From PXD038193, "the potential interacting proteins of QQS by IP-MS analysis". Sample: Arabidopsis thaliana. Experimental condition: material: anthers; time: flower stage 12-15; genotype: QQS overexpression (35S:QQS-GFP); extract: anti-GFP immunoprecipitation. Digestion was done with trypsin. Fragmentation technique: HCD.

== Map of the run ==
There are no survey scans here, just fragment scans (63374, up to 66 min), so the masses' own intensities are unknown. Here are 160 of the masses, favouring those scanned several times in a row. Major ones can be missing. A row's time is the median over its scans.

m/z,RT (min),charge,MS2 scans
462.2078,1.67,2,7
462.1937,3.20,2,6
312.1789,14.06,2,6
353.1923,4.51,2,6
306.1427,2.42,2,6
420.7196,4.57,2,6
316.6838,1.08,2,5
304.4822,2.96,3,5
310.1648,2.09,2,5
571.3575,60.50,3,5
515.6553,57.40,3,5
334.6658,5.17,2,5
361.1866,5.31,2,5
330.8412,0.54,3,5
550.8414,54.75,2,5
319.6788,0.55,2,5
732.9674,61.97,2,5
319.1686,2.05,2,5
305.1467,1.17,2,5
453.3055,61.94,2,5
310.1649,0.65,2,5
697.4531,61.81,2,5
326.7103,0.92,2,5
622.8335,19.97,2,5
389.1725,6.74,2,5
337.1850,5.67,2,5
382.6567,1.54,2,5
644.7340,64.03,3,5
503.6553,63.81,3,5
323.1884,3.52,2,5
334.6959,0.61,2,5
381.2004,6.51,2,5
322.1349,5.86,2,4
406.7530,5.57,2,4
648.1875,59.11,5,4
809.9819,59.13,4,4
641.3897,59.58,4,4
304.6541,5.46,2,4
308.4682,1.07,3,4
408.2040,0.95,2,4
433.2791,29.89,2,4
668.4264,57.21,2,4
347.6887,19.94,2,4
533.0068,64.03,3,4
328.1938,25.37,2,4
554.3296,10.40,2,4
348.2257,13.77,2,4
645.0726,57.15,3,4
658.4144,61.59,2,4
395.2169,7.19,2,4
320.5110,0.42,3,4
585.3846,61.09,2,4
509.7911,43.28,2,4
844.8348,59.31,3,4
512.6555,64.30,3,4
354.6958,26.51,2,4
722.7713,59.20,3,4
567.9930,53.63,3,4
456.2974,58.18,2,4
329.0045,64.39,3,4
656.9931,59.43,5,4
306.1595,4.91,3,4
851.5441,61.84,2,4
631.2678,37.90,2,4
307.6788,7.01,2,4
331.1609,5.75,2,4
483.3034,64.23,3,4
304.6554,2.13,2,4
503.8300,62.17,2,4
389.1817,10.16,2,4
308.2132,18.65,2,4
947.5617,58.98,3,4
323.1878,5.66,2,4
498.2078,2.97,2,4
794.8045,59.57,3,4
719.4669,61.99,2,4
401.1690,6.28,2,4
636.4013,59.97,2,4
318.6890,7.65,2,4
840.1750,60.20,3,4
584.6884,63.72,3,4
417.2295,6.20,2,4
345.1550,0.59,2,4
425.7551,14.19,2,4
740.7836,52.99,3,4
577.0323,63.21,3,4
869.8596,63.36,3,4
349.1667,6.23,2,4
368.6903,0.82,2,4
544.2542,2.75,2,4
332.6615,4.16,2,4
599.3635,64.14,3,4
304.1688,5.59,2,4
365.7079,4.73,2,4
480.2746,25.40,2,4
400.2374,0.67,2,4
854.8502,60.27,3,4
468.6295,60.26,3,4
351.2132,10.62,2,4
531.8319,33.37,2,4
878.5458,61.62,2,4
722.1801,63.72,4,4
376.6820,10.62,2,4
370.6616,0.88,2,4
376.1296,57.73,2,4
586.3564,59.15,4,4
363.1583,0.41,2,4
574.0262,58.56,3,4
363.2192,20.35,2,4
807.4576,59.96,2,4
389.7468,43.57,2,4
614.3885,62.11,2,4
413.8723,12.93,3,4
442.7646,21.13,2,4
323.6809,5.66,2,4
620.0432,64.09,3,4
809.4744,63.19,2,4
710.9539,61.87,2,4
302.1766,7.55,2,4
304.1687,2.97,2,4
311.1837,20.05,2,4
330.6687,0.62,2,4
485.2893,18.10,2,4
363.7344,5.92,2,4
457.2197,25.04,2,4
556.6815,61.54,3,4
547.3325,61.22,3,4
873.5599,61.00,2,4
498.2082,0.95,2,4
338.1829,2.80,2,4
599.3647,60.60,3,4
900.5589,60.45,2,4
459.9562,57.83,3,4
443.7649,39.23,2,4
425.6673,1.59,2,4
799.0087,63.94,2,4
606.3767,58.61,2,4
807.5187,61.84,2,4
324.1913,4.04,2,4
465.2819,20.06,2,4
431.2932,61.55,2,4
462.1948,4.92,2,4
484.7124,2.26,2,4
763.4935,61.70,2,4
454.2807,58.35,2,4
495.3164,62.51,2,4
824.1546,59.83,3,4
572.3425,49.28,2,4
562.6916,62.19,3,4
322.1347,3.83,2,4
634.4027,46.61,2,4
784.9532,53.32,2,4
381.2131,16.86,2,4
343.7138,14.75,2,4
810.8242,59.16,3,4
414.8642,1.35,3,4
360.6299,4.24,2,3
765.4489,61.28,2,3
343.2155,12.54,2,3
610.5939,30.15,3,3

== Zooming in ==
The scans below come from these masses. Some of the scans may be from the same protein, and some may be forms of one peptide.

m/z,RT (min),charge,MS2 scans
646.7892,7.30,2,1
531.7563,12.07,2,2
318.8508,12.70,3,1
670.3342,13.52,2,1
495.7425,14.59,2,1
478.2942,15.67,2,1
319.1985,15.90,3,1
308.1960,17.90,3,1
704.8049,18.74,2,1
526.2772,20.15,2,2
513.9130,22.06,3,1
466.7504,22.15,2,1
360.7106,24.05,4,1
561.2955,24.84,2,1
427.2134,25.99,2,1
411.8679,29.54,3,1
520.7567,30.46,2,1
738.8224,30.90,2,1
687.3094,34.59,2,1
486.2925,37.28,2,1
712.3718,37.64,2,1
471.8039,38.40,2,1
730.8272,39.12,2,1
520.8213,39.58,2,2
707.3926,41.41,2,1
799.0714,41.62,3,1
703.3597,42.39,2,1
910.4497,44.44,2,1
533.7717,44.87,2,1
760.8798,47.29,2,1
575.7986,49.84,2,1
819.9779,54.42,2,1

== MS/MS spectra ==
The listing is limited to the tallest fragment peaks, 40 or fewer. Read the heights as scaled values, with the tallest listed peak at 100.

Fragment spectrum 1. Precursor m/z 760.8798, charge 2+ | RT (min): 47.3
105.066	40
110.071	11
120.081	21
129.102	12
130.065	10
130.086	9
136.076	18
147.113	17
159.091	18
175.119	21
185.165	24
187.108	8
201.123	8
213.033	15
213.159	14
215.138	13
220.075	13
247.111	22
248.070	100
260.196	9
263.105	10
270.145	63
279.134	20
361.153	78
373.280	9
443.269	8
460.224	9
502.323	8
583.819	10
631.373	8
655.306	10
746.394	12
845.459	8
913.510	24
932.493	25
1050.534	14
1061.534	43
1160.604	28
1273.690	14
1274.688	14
Ions assigned:
- y1-H2O, 129.102
- y1-NH3, 130.086
- y1, 147.113
- internal-LV-CO, 185.165
- internal-SV, 187.108
- internal-LV, 213.159
- a2, 220.075
- b2, 248.070
- y2, 260.196
- b3, 361.153
- y3, 373.280
- b4, 460.224
- y4, 502.323
- y6, 746.394
- y7, 845.459
- y8, 932.493
- y9, 1061.534
- y10, 1160.604
- y11, 1273.690
- y11 isotope, 1274.688
Interpretation: SC[Carbamidomethyl]LVESVDEELLK (prob. 0.99)

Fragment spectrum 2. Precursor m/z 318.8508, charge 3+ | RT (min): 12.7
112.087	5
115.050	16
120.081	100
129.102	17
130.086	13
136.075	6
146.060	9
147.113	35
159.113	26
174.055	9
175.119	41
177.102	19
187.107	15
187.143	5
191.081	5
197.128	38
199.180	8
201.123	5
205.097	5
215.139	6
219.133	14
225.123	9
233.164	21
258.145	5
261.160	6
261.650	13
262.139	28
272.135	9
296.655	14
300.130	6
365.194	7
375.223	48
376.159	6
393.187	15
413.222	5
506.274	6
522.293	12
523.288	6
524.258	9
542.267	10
Ions assigned:
- immonium R-NH3, 112.087
- a2, 159.113
- y1, 175.119
- b2, 187.107
- y3, 413.222
- y4-H2O, 524.258
- y4, 542.267
Interpretation: SVLLETHR (prob. 0.98)

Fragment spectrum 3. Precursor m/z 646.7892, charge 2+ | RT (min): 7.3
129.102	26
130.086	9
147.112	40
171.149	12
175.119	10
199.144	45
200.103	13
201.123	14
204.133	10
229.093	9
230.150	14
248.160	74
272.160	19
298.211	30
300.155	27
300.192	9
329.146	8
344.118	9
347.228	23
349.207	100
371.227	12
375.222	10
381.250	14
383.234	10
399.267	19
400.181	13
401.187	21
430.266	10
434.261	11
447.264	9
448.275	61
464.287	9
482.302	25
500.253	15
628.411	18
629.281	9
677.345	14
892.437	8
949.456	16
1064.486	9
Ions assigned:
- y1-H2O, 129.102
- y1-NH3, 130.086
- y1, 147.112
- b3, 229.093
- b4, 344.118
- y3, 347.228
- y4, 434.261
- y6, 677.345
- y8, 892.437
- y9, 949.456
- y10, 1064.486
Interpretation: GGNDGSQDQSSLK (prob. 0.99)

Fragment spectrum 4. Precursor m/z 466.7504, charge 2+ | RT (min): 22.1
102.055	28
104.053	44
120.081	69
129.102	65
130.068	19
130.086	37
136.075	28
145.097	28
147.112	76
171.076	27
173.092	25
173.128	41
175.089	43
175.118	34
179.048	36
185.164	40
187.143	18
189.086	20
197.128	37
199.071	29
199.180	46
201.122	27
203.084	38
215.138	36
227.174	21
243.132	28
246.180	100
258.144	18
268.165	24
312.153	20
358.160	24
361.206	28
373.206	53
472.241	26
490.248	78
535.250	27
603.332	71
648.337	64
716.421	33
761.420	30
Ions assigned:
- a1, 102.055
- y1-H2O, 129.102
- y1-NH3, 130.086
- y1, 147.112
- a2, 189.086
- b2-H2O, 199.071
- y2, 246.180
- b3-H2O, 312.153
- internal-IED, 358.160
- y3, 361.206
- y4-H2O, 472.241
- y4, 490.248
- y5, 603.332
- y6, 716.421
Interpretation: ESLIEDVK (prob. 0.98)

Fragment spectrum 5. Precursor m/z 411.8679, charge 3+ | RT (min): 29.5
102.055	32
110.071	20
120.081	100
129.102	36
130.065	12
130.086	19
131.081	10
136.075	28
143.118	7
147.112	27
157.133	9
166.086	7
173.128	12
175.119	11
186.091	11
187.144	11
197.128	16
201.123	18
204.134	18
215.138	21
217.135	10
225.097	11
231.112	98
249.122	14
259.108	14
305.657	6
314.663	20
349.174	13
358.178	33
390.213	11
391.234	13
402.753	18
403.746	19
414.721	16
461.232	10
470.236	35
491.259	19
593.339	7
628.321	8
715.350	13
Ions assigned:
- a1, 102.055
- immonium H, 110.071
- immonium F, 120.081
- y1-H2O, 129.102
- y1-NH3, 130.086
- y1, 147.112
- internal-LS-CO, 173.128
- internal-LS, 201.123
- y2, 204.134
- internal-SH, 225.097
- a2, 249.122
- b2-H2O, 259.108
- y5-H2O²⁺, 305.657
- y5²⁺, 314.663
- y6-H2O²⁺, 349.174
- y6²⁺, 358.178
- y3, 390.213
- y7²⁺, 414.721
- y8-H2O²⁺, 470.236
- y4, 491.259
- y5, 628.321
- y6, 715.350
Interpretation: EFELSHTWGK (prob. 0.99)

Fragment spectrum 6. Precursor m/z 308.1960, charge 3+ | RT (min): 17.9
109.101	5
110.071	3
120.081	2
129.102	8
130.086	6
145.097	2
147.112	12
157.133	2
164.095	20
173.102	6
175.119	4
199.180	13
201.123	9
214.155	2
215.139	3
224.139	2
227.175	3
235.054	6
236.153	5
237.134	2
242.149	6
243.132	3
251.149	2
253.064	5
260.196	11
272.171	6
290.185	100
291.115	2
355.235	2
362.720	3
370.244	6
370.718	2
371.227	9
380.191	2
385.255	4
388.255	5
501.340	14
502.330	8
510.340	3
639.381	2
Ions assigned:
- immonium H, 110.071
- y1-H2O, 129.102
- y1-NH3, 130.086
- y1, 147.112
- y6³⁺, 242.149
- y6²⁺, 362.720
Interpretation: VVHLEVVK (prob. 0.90)

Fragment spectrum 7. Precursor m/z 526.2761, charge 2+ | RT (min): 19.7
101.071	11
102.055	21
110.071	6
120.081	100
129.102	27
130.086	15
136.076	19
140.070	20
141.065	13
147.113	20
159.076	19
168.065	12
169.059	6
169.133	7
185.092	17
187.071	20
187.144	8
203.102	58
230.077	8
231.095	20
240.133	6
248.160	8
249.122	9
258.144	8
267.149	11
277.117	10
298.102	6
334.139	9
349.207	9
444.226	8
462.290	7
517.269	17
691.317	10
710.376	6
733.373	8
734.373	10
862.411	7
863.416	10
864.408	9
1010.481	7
Ions assigned:
- a1, 101.071
- immonium E, 102.055
- immonium F, 120.081
- y1-H2O, 129.102
- y1-NH3, 130.086
- y1, 147.113
- b2-NH3, 169.059
- y2, 248.160
- b3-NH3, 298.102
- internal-GEF, 334.139
- y3, 349.207
- y4, 462.290
- precursor-H2O²⁺, 517.269
Interpretation: QGEFQLTTK (prob. 0.99)

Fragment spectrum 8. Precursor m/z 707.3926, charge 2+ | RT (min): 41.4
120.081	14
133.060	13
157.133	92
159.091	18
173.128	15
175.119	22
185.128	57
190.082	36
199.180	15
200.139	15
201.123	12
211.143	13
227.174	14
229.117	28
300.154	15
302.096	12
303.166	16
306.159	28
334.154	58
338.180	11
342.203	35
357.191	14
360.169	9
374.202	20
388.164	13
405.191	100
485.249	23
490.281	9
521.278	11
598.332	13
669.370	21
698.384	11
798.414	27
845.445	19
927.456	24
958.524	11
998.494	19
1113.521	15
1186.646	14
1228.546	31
Ions assigned:
- y1, 175.119
- a2, 200.139
- precursor-H2O²⁺, 698.384
- y7, 845.445
- y8, 958.524
- y10, 1186.646
Interpretation: QVDLLNQVEISR (prob. 0.90)
Another precursor seems to contribute: ALDDAEEAIFYR, charge 2, m/z 706.84; its peaks: b2 185.128, b3 300.154, y2 338.180, y3 485.249, y4 598.332, y5 669.370, y6 798.414, y7 927.456, y8 998.494, y9 1113.521, y10 1228.546

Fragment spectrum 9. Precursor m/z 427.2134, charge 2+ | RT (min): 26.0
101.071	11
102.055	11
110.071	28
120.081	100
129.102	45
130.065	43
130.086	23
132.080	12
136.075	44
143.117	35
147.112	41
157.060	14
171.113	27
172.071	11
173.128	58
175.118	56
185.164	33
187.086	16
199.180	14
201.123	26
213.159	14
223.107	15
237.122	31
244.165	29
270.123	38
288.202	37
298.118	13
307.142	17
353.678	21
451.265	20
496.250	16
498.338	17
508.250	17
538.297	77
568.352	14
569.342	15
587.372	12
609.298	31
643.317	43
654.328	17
Ions assigned:
- immonium F, 120.081
- y1, 175.118
- y6²⁺, 353.678
- y4, 508.250
- y5, 609.298
Interpretation: FPTFADR (prob. 0.95)

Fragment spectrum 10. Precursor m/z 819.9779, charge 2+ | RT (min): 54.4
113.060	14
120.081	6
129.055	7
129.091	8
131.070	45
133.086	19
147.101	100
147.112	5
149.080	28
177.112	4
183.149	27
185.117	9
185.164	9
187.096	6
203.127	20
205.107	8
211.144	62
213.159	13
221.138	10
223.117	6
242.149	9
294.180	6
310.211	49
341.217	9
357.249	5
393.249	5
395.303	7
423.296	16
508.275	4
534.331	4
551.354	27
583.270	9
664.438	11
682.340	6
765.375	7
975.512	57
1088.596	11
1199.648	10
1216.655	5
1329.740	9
Ions assigned:
- immonium F, 120.081
- y1, 147.112
- a2, 183.149
- internal-LV-CO, 185.164
- b2, 211.144
- internal-LV, 213.159
- internal-LQ, 242.149
- y2, 294.180
- b3, 310.211
- internal-VLQ, 341.217
- y3, 393.249
- a4, 395.303
- b4, 423.296
- y4, 508.275
- b5-NH3, 534.331
- b5, 551.354
- internal-PIGAED, 583.270
- b6, 664.438
- y7, 765.375
- y9, 975.512
- y10, 1088.596
- y11, 1216.655
- y12, 1329.740
Interpretation: PLVLQIPIGAEDVFK (prob. 0.90)

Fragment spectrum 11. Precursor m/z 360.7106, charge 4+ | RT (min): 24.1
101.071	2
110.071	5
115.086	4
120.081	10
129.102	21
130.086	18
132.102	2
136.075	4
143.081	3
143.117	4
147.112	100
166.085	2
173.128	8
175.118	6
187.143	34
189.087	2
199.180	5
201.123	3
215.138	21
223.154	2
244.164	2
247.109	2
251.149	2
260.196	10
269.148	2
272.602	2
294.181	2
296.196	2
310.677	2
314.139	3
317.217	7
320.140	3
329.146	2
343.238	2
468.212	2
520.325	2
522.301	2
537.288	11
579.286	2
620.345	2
Ions assigned:
- immonium Q, 101.071
- immonium H, 110.071
- y1, 175.118
- a2, 199.180
- y4²⁺, 269.148
- b5-H2O, 522.301
- y4, 537.288
Interpretation: LIQNALHIPQHR (prob. 0.60)

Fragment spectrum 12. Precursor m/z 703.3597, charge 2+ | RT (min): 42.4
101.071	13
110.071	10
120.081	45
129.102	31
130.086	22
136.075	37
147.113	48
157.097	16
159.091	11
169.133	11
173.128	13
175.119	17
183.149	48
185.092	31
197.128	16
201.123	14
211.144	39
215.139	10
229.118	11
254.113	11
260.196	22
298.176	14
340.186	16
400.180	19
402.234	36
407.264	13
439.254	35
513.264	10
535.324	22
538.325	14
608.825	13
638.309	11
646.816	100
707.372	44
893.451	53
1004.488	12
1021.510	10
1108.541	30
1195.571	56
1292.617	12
Ions assigned:
- immonium Q, 101.071
- immonium F, 120.081
- y1-H2O, 129.102
- y1-NH3, 130.086
- y1, 147.113
- internal-PS-CO, 157.097
- immonium W, 159.091
- a2, 183.149
- internal-PS, 185.092
- b2, 211.144
- y2, 260.196
- b3, 298.176
- internal-PSSQ, 400.180
- y3, 407.264
- b5, 513.264
- y4, 535.324
- y11-NH3²⁺, 638.309
- y11²⁺, 646.816
- y6, 707.372
- y7, 893.451
- y8-NH3, 1004.488
- y8, 1021.510
- y9, 1108.541
- y10, 1195.571
- y11, 1292.617
Interpretation: LPSSQWGDQFLK (prob. 0.99)

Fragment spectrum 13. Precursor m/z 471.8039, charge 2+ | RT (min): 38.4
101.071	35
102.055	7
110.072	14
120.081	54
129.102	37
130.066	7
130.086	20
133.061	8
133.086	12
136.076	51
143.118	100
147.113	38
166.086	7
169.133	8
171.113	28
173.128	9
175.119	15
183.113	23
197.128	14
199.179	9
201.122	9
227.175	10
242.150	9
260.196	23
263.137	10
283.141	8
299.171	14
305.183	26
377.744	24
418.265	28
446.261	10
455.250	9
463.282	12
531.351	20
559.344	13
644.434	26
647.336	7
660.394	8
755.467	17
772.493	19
Ions assigned:
- immonium Q, 101.071
- y1-H2O, 129.102
- y1-NH3, 130.086
- a2, 143.118
- y1, 147.113
- b2, 171.113
- internal-LI-CO, 199.179
- y4-NH3²⁺, 201.122
- internal-LI, 227.175
- internal-LQ, 242.150
- b3, 299.171
- y3, 305.183
- y7-H2O²⁺, 377.744
- y4, 418.265
- y5, 531.351
- y6, 644.434
- y7-NH3, 755.467
- y7, 772.493
Interpretation: GLQLILGTK (prob. 0.99)

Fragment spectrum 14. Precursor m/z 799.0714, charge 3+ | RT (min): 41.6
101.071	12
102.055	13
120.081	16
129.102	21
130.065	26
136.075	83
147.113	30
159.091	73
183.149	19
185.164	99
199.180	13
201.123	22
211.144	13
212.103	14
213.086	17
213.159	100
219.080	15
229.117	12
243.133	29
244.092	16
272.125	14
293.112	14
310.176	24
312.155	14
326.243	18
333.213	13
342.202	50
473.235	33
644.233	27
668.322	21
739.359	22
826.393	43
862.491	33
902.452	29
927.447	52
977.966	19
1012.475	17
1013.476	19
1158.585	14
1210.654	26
Ions assigned:
- immonium E, 102.055
- y1-H2O, 129.102
- immonium Y, 136.075
- y1, 147.113
- internal-PL-CO, 183.149
- a2, 185.164
- internal-VT, 201.123
- internal-PL, 211.144
- internal-PN, 212.103
- internal-DP, 213.086
- b2, 213.159
- internal-EV, 229.117
- internal-LE, 243.133
- y3, 333.213
- b3, 342.202
- internal-PNGEMD, 644.233
- y17²⁺, 927.447
- y18²⁺, 977.966
- y11, 1210.654
Interpretation: VLEVTPNGEMDPNHPLYGVSVK (prob. 0.90)

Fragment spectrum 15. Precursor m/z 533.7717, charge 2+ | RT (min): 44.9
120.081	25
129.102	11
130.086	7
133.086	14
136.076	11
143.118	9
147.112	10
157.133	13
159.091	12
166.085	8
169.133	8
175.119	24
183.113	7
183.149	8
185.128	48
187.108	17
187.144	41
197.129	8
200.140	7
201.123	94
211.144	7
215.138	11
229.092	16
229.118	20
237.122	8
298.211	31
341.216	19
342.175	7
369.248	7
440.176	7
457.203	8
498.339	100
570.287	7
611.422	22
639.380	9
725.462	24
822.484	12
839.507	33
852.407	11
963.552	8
Ions assigned:
- y1-H2O, 129.102
- y1-NH3, 130.086
- y1, 147.112
- immonium W, 159.091
- a2, 187.144
- b2-H2O, 197.129
- b2, 215.138
- y6, 852.407
Interpretation: TITMWWTK (prob. 0.90)
Another precursor seems to contribute: DLNNLPLLR, charge 2, m/z 534.32; its peaks: y1 175.119, b2 229.118, b4 457.203, y4 498.339, b5 570.287, y5 611.422, y6 725.462, y7 839.507

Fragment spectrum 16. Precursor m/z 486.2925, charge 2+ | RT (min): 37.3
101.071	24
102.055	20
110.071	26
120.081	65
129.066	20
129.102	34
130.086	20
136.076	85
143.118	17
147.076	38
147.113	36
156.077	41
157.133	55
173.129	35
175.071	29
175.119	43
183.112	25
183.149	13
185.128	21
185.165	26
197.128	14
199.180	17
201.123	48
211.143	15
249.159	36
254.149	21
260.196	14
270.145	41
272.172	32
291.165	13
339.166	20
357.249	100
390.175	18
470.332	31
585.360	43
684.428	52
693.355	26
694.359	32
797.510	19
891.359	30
Ions assigned:
- y1-H2O, 129.102
- y1-NH3, 130.086
- a2, 147.076
- y1, 147.113
- b2, 175.071
- y2, 260.196
- b3-H2O, 270.145
- y3, 357.249
- y4, 470.332
- y5, 585.360
- y6, 684.428
- y7, 797.510
Interpretation: SSLVDIPLK (prob. 0.99)

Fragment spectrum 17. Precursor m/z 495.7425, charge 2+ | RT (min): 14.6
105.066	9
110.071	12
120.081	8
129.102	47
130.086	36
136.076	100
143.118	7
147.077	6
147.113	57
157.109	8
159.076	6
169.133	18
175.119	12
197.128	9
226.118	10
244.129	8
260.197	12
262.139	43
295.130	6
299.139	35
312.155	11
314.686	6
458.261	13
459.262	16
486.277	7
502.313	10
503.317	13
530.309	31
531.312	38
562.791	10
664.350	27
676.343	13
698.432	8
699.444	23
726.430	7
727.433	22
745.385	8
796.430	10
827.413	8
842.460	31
Ions assigned:
- y1-H2O, 129.102
- y1-NH3, 130.086
- immonium Y, 136.076
- y1, 147.113
- y2, 260.197
- a2, 299.139
- y4-H2O, 458.261
- y6, 664.350
- y7, 827.413
Interpretation: YYSTTDLK (prob. 0.98)

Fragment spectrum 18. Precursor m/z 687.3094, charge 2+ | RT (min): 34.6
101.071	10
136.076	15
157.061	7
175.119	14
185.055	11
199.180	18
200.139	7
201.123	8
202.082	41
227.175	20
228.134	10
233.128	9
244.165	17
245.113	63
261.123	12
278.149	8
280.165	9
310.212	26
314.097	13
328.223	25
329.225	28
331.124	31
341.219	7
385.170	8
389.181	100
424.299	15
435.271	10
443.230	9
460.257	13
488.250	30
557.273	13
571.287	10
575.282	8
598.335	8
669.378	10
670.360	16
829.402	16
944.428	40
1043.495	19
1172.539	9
Ions assigned:
- immonium Y, 136.076
- y1, 175.119
- b2-NH3, 185.055
- b2, 202.082
- b3-NH3, 314.097
- b3, 331.124
- y3, 435.271
- y4, 598.335
- y6, 829.402
- y7, 944.428
- y8, 1043.495
- y9, 1172.539
Interpretation: SNEVDC[Carbamidomethyl]AYFLR (prob. 0.99)

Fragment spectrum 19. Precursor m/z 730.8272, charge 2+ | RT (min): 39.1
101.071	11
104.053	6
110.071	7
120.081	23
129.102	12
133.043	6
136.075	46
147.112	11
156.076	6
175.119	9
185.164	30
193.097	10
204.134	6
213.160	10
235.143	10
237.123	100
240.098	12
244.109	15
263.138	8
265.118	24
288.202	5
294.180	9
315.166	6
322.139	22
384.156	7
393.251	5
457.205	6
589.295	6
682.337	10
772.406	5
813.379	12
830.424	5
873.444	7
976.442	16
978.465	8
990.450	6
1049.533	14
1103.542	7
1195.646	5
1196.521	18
Ions assigned:
- immonium M, 104.053
- immonium F, 120.081
- y1-H2O, 129.102
- immonium Y, 136.075
- y1, 147.112
- a2, 237.123
- b2, 265.118
- y2, 294.180
- b3, 322.139
- internal-YGY, 384.156
- y3, 393.251
- y6, 682.337
- y7, 813.379
- y8, 976.442
- y10, 1196.521
Interpretation: TYGYYMSSDVFK (prob. 0.99)

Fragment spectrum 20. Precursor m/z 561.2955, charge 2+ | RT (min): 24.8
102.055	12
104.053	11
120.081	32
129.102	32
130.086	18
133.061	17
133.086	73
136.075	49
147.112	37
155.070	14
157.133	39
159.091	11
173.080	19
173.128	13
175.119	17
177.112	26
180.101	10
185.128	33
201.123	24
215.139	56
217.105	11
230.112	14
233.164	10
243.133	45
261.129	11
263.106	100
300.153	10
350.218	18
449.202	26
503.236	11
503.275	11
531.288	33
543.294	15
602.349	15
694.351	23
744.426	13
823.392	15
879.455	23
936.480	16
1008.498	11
Ions assigned:
- immonium E, 102.055
- y1-H2O, 129.102
- y1-NH3, 130.086
- immonium Y, 136.075
- y1, 147.112
- a2, 215.139
- b2, 243.133
- y5, 602.349
- y7, 879.455
- y8, 1008.498
Interpretation: IENYVENLK (prob. 0.99)

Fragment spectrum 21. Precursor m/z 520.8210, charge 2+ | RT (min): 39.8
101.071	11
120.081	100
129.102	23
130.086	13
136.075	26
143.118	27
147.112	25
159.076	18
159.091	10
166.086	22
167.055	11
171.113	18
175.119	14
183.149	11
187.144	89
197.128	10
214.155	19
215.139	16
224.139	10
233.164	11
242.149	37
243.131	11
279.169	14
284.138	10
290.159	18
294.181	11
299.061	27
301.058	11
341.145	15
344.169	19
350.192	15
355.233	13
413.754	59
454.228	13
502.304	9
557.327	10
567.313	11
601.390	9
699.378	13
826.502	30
Ions assigned:
- immonium Q, 101.071
- y1-H2O, 129.102
- y1-NH3, 130.086
- y1, 147.112
- a2, 187.144
- b2-H2O, 197.128
- b2, 215.139
- b3-H2O, 294.181
- internal-PQD, 341.145
- y7²⁺, 413.754
- internal-LPQD, 454.228
- internal-PQDIL, 567.313
- y5, 601.390
- y7, 826.502
Interpretation: TLPQDILLK (prob. 0.90)

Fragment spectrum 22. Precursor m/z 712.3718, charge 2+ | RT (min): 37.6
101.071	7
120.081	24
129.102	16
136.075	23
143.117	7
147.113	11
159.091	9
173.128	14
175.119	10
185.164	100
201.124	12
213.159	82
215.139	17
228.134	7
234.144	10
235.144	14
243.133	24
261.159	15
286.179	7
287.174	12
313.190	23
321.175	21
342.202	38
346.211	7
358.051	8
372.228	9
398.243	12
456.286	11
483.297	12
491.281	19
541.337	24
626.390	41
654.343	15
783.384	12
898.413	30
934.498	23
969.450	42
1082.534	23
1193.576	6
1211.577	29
Ions assigned:
- y1-H2O, 129.102
- immonium Y, 136.075
- y1, 147.113
- internal-LS-CO, 173.128
- a2, 185.164
- internal-LS, 201.124
- b2, 213.159
- internal-LE-CO, 215.139
- y2, 234.144
- internal-LE, 243.133
- y3, 321.175
- b3, 342.202
- y5, 491.281
- y6, 654.343
- y7, 783.384
- y8, 898.413
- y9, 969.450
- y10, 1082.534
- y11-H2O, 1193.576
- y11, 1211.577
Interpretation: VLELADEYGLSSK (prob. 0.99)

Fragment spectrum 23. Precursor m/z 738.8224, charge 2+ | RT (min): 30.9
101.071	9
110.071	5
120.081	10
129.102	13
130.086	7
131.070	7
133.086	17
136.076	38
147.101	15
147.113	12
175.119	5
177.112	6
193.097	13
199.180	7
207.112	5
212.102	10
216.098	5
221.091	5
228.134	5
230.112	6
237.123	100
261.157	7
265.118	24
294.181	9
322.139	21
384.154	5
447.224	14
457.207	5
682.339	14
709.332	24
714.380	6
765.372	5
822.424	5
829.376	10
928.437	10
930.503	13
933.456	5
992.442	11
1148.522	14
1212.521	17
Against scan 19, this peptide measures about 15.99 Da heavier. The peaks in common include scan 19's b2, b3, y1, y2 and y6. Moved by the same mass: that scan's y7 to 829.376, y8 to 992.442, y10 to 1212.521.
Ions assigned:
- immonium F, 120.081
- y1-H2O, 129.102
- y1-NH3, 130.086
- immonium Y, 136.076
- y1, 147.113
- internal-YG-CO, 193.097
- internal-YG, 221.091
- a2, 237.123
- b2, 265.118
- y2, 294.181
- b3, 322.139
- internal-YGY, 384.154
- y6, 682.339
- y7-CH4SO, 765.372
- y7, 829.376
- y8-CH4SO, 928.437
- y8, 992.442
- y10-CH4SO, 1148.522
- y10, 1212.521
Interpretation: TYGYYM[Oxidation]SSDVFK (prob. 0.99)

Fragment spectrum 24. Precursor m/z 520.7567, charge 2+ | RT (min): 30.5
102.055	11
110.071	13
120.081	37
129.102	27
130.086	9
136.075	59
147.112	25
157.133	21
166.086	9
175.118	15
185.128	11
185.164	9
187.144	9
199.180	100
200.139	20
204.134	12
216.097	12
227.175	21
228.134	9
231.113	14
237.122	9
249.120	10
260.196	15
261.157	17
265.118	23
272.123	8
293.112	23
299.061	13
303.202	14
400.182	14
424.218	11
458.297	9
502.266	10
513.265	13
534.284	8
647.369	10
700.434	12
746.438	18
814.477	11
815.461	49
Ions assigned:
- immonium F, 120.081
- y1-H2O, 129.102
- y1-NH3, 130.086
- y1, 147.112
- a2, 157.133
- b2, 185.128
- y2, 261.157
Interpretation: LADADFFNK (prob. 0.90)

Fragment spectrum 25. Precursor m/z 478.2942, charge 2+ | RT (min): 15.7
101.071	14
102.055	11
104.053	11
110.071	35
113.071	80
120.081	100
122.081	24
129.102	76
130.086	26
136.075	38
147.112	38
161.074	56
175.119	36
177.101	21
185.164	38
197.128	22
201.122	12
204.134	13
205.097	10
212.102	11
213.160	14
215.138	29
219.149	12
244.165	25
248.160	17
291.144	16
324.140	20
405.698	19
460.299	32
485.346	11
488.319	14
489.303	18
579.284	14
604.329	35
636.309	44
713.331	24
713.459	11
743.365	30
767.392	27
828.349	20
Ions assigned:
- a1, 102.055
- y1-H2O, 129.102
- y1-NH3, 130.086
- y1, 147.112
- a2, 215.138
- y2, 244.165
- y4, 485.346
- y6, 713.459
Interpretation: EIEVLKPK (prob. 0.90)

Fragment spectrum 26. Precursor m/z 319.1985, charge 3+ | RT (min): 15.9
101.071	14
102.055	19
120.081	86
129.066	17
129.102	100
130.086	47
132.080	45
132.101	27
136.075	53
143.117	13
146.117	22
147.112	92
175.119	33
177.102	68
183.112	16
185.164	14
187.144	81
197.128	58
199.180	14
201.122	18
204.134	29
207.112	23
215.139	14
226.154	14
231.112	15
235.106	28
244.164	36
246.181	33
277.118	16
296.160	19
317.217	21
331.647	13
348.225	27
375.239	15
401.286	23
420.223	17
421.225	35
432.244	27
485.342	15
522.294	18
The same neutral mass as scan 25, at another charge and at about the same time. The peaks in common include scan 25's y1, y2 and y4.
Ions assigned:
- a1, 102.055
- y1-H2O, 129.102
- y1-NH3, 130.086
- y1, 147.112
- a2, 215.139
- y2-H2O, 226.154
- y2, 244.164
- y6-H2O²⁺, 348.225
- y4, 485.342
Interpretation: EIEVLKPK (prob. 0.90)

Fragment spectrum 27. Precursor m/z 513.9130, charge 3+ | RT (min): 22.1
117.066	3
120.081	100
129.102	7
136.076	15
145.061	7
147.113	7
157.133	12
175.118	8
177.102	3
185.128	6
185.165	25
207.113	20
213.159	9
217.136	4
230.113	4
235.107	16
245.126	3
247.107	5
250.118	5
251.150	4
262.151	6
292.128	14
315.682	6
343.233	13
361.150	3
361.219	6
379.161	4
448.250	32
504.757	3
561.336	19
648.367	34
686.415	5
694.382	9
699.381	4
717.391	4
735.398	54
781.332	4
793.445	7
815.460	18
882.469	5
Ions assigned: no assignments
Interpretation: no reliable match

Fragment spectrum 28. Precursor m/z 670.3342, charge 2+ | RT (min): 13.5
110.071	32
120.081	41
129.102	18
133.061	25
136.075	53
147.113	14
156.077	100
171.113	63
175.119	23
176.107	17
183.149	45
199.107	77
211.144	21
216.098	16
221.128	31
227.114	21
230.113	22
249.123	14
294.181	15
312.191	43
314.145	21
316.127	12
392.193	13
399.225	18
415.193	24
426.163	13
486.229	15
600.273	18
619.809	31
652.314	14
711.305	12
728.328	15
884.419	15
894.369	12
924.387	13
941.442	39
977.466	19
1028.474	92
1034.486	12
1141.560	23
Ions assigned:
- immonium H, 110.071
- y1, 156.077
- a2, 171.113
- internal-PI-CO, 183.149
- b2, 199.107
- internal-PI, 211.144
- y2, 227.114
- b3-H2O, 294.181
- b3, 312.191
- y3, 314.145
- b4, 399.225
- y4, 415.193
- y5, 486.229
- y6, 600.273
- y13²⁺, 619.809
- y7-NH3, 711.305
- y7, 728.328
- y9, 884.419
- y10, 941.442
- y11, 1028.474
- y12, 1141.560
Interpretation: TPISGGVQNATSAH (prob. 0.99)

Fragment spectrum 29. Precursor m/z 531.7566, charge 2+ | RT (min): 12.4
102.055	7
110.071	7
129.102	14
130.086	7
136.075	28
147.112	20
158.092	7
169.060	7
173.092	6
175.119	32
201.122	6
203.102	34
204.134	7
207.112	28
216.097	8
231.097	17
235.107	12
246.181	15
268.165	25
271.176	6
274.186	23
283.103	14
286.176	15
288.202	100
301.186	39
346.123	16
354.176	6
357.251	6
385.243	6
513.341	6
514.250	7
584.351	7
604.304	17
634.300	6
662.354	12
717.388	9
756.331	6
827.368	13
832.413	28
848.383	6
Ions assigned:
- immonium E, 102.055
- y1-NH3, 158.092
- y1, 175.119
- a2, 203.102
- b2, 231.097
- y2, 274.186
- b3, 346.123
- y5, 604.304
- y6, 717.388
- y7, 832.413
Interpretation: TEDLSQDVR (prob. 0.99)

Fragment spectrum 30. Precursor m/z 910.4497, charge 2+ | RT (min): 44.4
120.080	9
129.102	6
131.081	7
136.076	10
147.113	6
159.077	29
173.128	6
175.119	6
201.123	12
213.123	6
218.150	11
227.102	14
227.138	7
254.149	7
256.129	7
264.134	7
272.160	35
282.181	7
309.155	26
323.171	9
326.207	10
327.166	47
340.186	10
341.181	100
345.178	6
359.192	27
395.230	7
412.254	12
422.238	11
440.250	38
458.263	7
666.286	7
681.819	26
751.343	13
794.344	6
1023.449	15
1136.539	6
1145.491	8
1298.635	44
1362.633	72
Ions assigned:
- y1-H2O, 129.102
- a2, 131.081
- y1, 147.113
- b2, 159.077
- y2-NH3, 201.123
- y2, 218.150
- internal-PE, 227.102
- b3-H2O, 254.149
- b3, 272.160
- internal-PEL, 340.186
- b4-H2O, 341.181
- b4, 359.192
- b5-H2O, 440.250
- b5, 458.263
- y5, 666.286
- y11²⁺, 681.819
- y6, 794.344
- y8, 1023.449
- y9, 1136.539
- y11-CH4SO, 1298.635
- y11, 1362.633
Interpretation: SALSVPELTQQM[Oxidation]WDAK (prob. 0.95)

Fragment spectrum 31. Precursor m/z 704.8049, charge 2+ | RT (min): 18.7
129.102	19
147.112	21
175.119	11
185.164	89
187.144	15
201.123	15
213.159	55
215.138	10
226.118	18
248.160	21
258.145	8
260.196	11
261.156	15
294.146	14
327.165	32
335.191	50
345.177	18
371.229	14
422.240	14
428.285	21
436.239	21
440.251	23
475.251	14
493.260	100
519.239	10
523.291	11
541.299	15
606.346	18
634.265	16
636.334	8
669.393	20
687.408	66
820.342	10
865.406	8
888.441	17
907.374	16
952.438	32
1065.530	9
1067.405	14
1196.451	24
Ions assigned:
- y1-H2O, 129.102
- y1, 147.112
- a2, 185.164
- b2, 213.159
- y2-H2O, 258.145
- y4, 519.239
- y5, 634.265
- y6, 820.342
- y7, 907.374
- y8, 1067.405
- y9, 1196.451
Interpretation: IVEC[Carbamidomethyl]SWDQDEK (prob. 0.99)
Another precursor seems to contribute: GSVTISNDGATIM[Oxidation]K, charge 2, m/z 705.35; its peaks: y2 294.146, b4 345.177, y6 636.334, y8 865.406, y9 952.438

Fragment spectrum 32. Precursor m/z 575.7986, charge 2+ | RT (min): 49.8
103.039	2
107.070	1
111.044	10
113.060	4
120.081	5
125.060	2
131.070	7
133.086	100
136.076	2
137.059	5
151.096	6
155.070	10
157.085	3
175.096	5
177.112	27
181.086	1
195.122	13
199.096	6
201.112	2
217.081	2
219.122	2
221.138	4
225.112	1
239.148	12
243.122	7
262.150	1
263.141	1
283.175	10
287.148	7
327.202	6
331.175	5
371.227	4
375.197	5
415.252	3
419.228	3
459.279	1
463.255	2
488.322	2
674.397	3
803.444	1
Ions assigned:
- immonium F, 120.081
- y2, 262.150
- y4, 488.322
- y5, 674.397
- y6, 803.444
Interpretation: EAFEWLISR (prob. 0.75)

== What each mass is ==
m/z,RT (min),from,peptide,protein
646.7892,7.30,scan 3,GGNDGSQDQSSLK,UGGT
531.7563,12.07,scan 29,TEDLSQDVR,UGGT
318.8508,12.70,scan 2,SVLLETHR,HPR2
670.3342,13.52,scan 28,TPISGGVQNATSAH,CREG-like beta-barrel domain-containing protein (A0A178VLY9)
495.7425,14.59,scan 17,YYSTTDLK,mRNA guanylyltransferase (F4IYM6)
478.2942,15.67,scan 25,EIEVLKPK,BS
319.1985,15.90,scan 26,EIEVLKPK,BS
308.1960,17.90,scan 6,VVHLEVVK,UGGT
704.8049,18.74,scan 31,IVEC[Carbamidomethyl]SWDQDEK,mRNA guanylyltransferase (F4IYM6)
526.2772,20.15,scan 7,QGEFQLTTK,HPR2
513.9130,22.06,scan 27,unknown,-
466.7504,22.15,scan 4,ESLIEDVK,BS
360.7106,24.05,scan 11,LIQNALHIPQHR (uncertain),"BS, if the peptide is right"
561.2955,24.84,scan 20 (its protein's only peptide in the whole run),IENYVENLK,At5g13560 (Q8GY46) (rests on one peptide)
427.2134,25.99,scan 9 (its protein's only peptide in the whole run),FPTFADR,IDH3 (rests on one peptide)
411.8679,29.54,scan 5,EFELSHTWGK,HDT1
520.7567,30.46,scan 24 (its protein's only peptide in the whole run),LADADFFNK,SMAP1 (rests on one peptide)
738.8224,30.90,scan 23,TYGYYM[Oxidation]SSDVFK,BS
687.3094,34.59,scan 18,SNEVDC[Carbamidomethyl]AYFLR,ZFN1
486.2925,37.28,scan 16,SSLVDIPLK,UGGT
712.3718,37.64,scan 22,VLELADEYGLSSK,UGGT
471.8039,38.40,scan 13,GLQLILGTK,UGGT
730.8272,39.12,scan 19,TYGYYMSSDVFK,BS
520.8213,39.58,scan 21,TLPQDILLK,UGGT
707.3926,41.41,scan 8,QVDLLNQVEISR,At1g24800
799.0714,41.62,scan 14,VLEVTPNGEMDPNHPLYGVSVK,At1g24800
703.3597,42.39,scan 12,LPSSQWGDQFLK,BS
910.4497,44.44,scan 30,SALSVPELTQQM[Oxidation]WDAK,TUBB9 (or a close relative)
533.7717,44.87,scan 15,TITMWWTK,BS
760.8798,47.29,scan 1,SC[Carbamidomethyl]LVESVDEELLK,UGGT
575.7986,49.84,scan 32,EAFEWLISR (uncertain),"BS, if the peptide is right"
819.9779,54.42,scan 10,PLVLQIPIGAEDVFK,CPEFG

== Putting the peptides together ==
- Scans 1, 3, 6, 13, 16, 21, 22 and 29: 8 peptides of UDP-glucose:glycoprotein glucosyltransferase (UGGT, Q0WL80). These scans cover residues 285-293, 626-634, 864-876, 880-892, 1052-1060, 1156-1164, 1207-1219 and 1230-1237 of its 1613 residues.
- Scans 2 and 7: 2 peptides of Glyoxylate/hydroxypyruvate reductase A HPR2 (HPR2, Q9CA90). These scans cover residues 36-43 and 133-141 of its 313 residues.
- Scans 4, 12, 15, 19, 23, 25 and 26: 5 peptides of Alpha-barbatene synthase (BS, Q4KSH9). These scans cover residues 18-29, 43-50, 122-133, 144-151 and 254-261 of its 557 residues. Scans 11 and 32 may belong here too.
- Scans 8 and 14: 2 peptides of F-box/kelch-repeat protein At1g24800 (At1g24800, P0DI02). These scans cover residues 106-117 and 198-219 of its 433 residues.
- Scans 17 and 31: 2 peptides of mRNA guanylyltransferase (At3g09100, F4IYM6). These scans cover residues 149-156 and 599-609 of its 672 residues.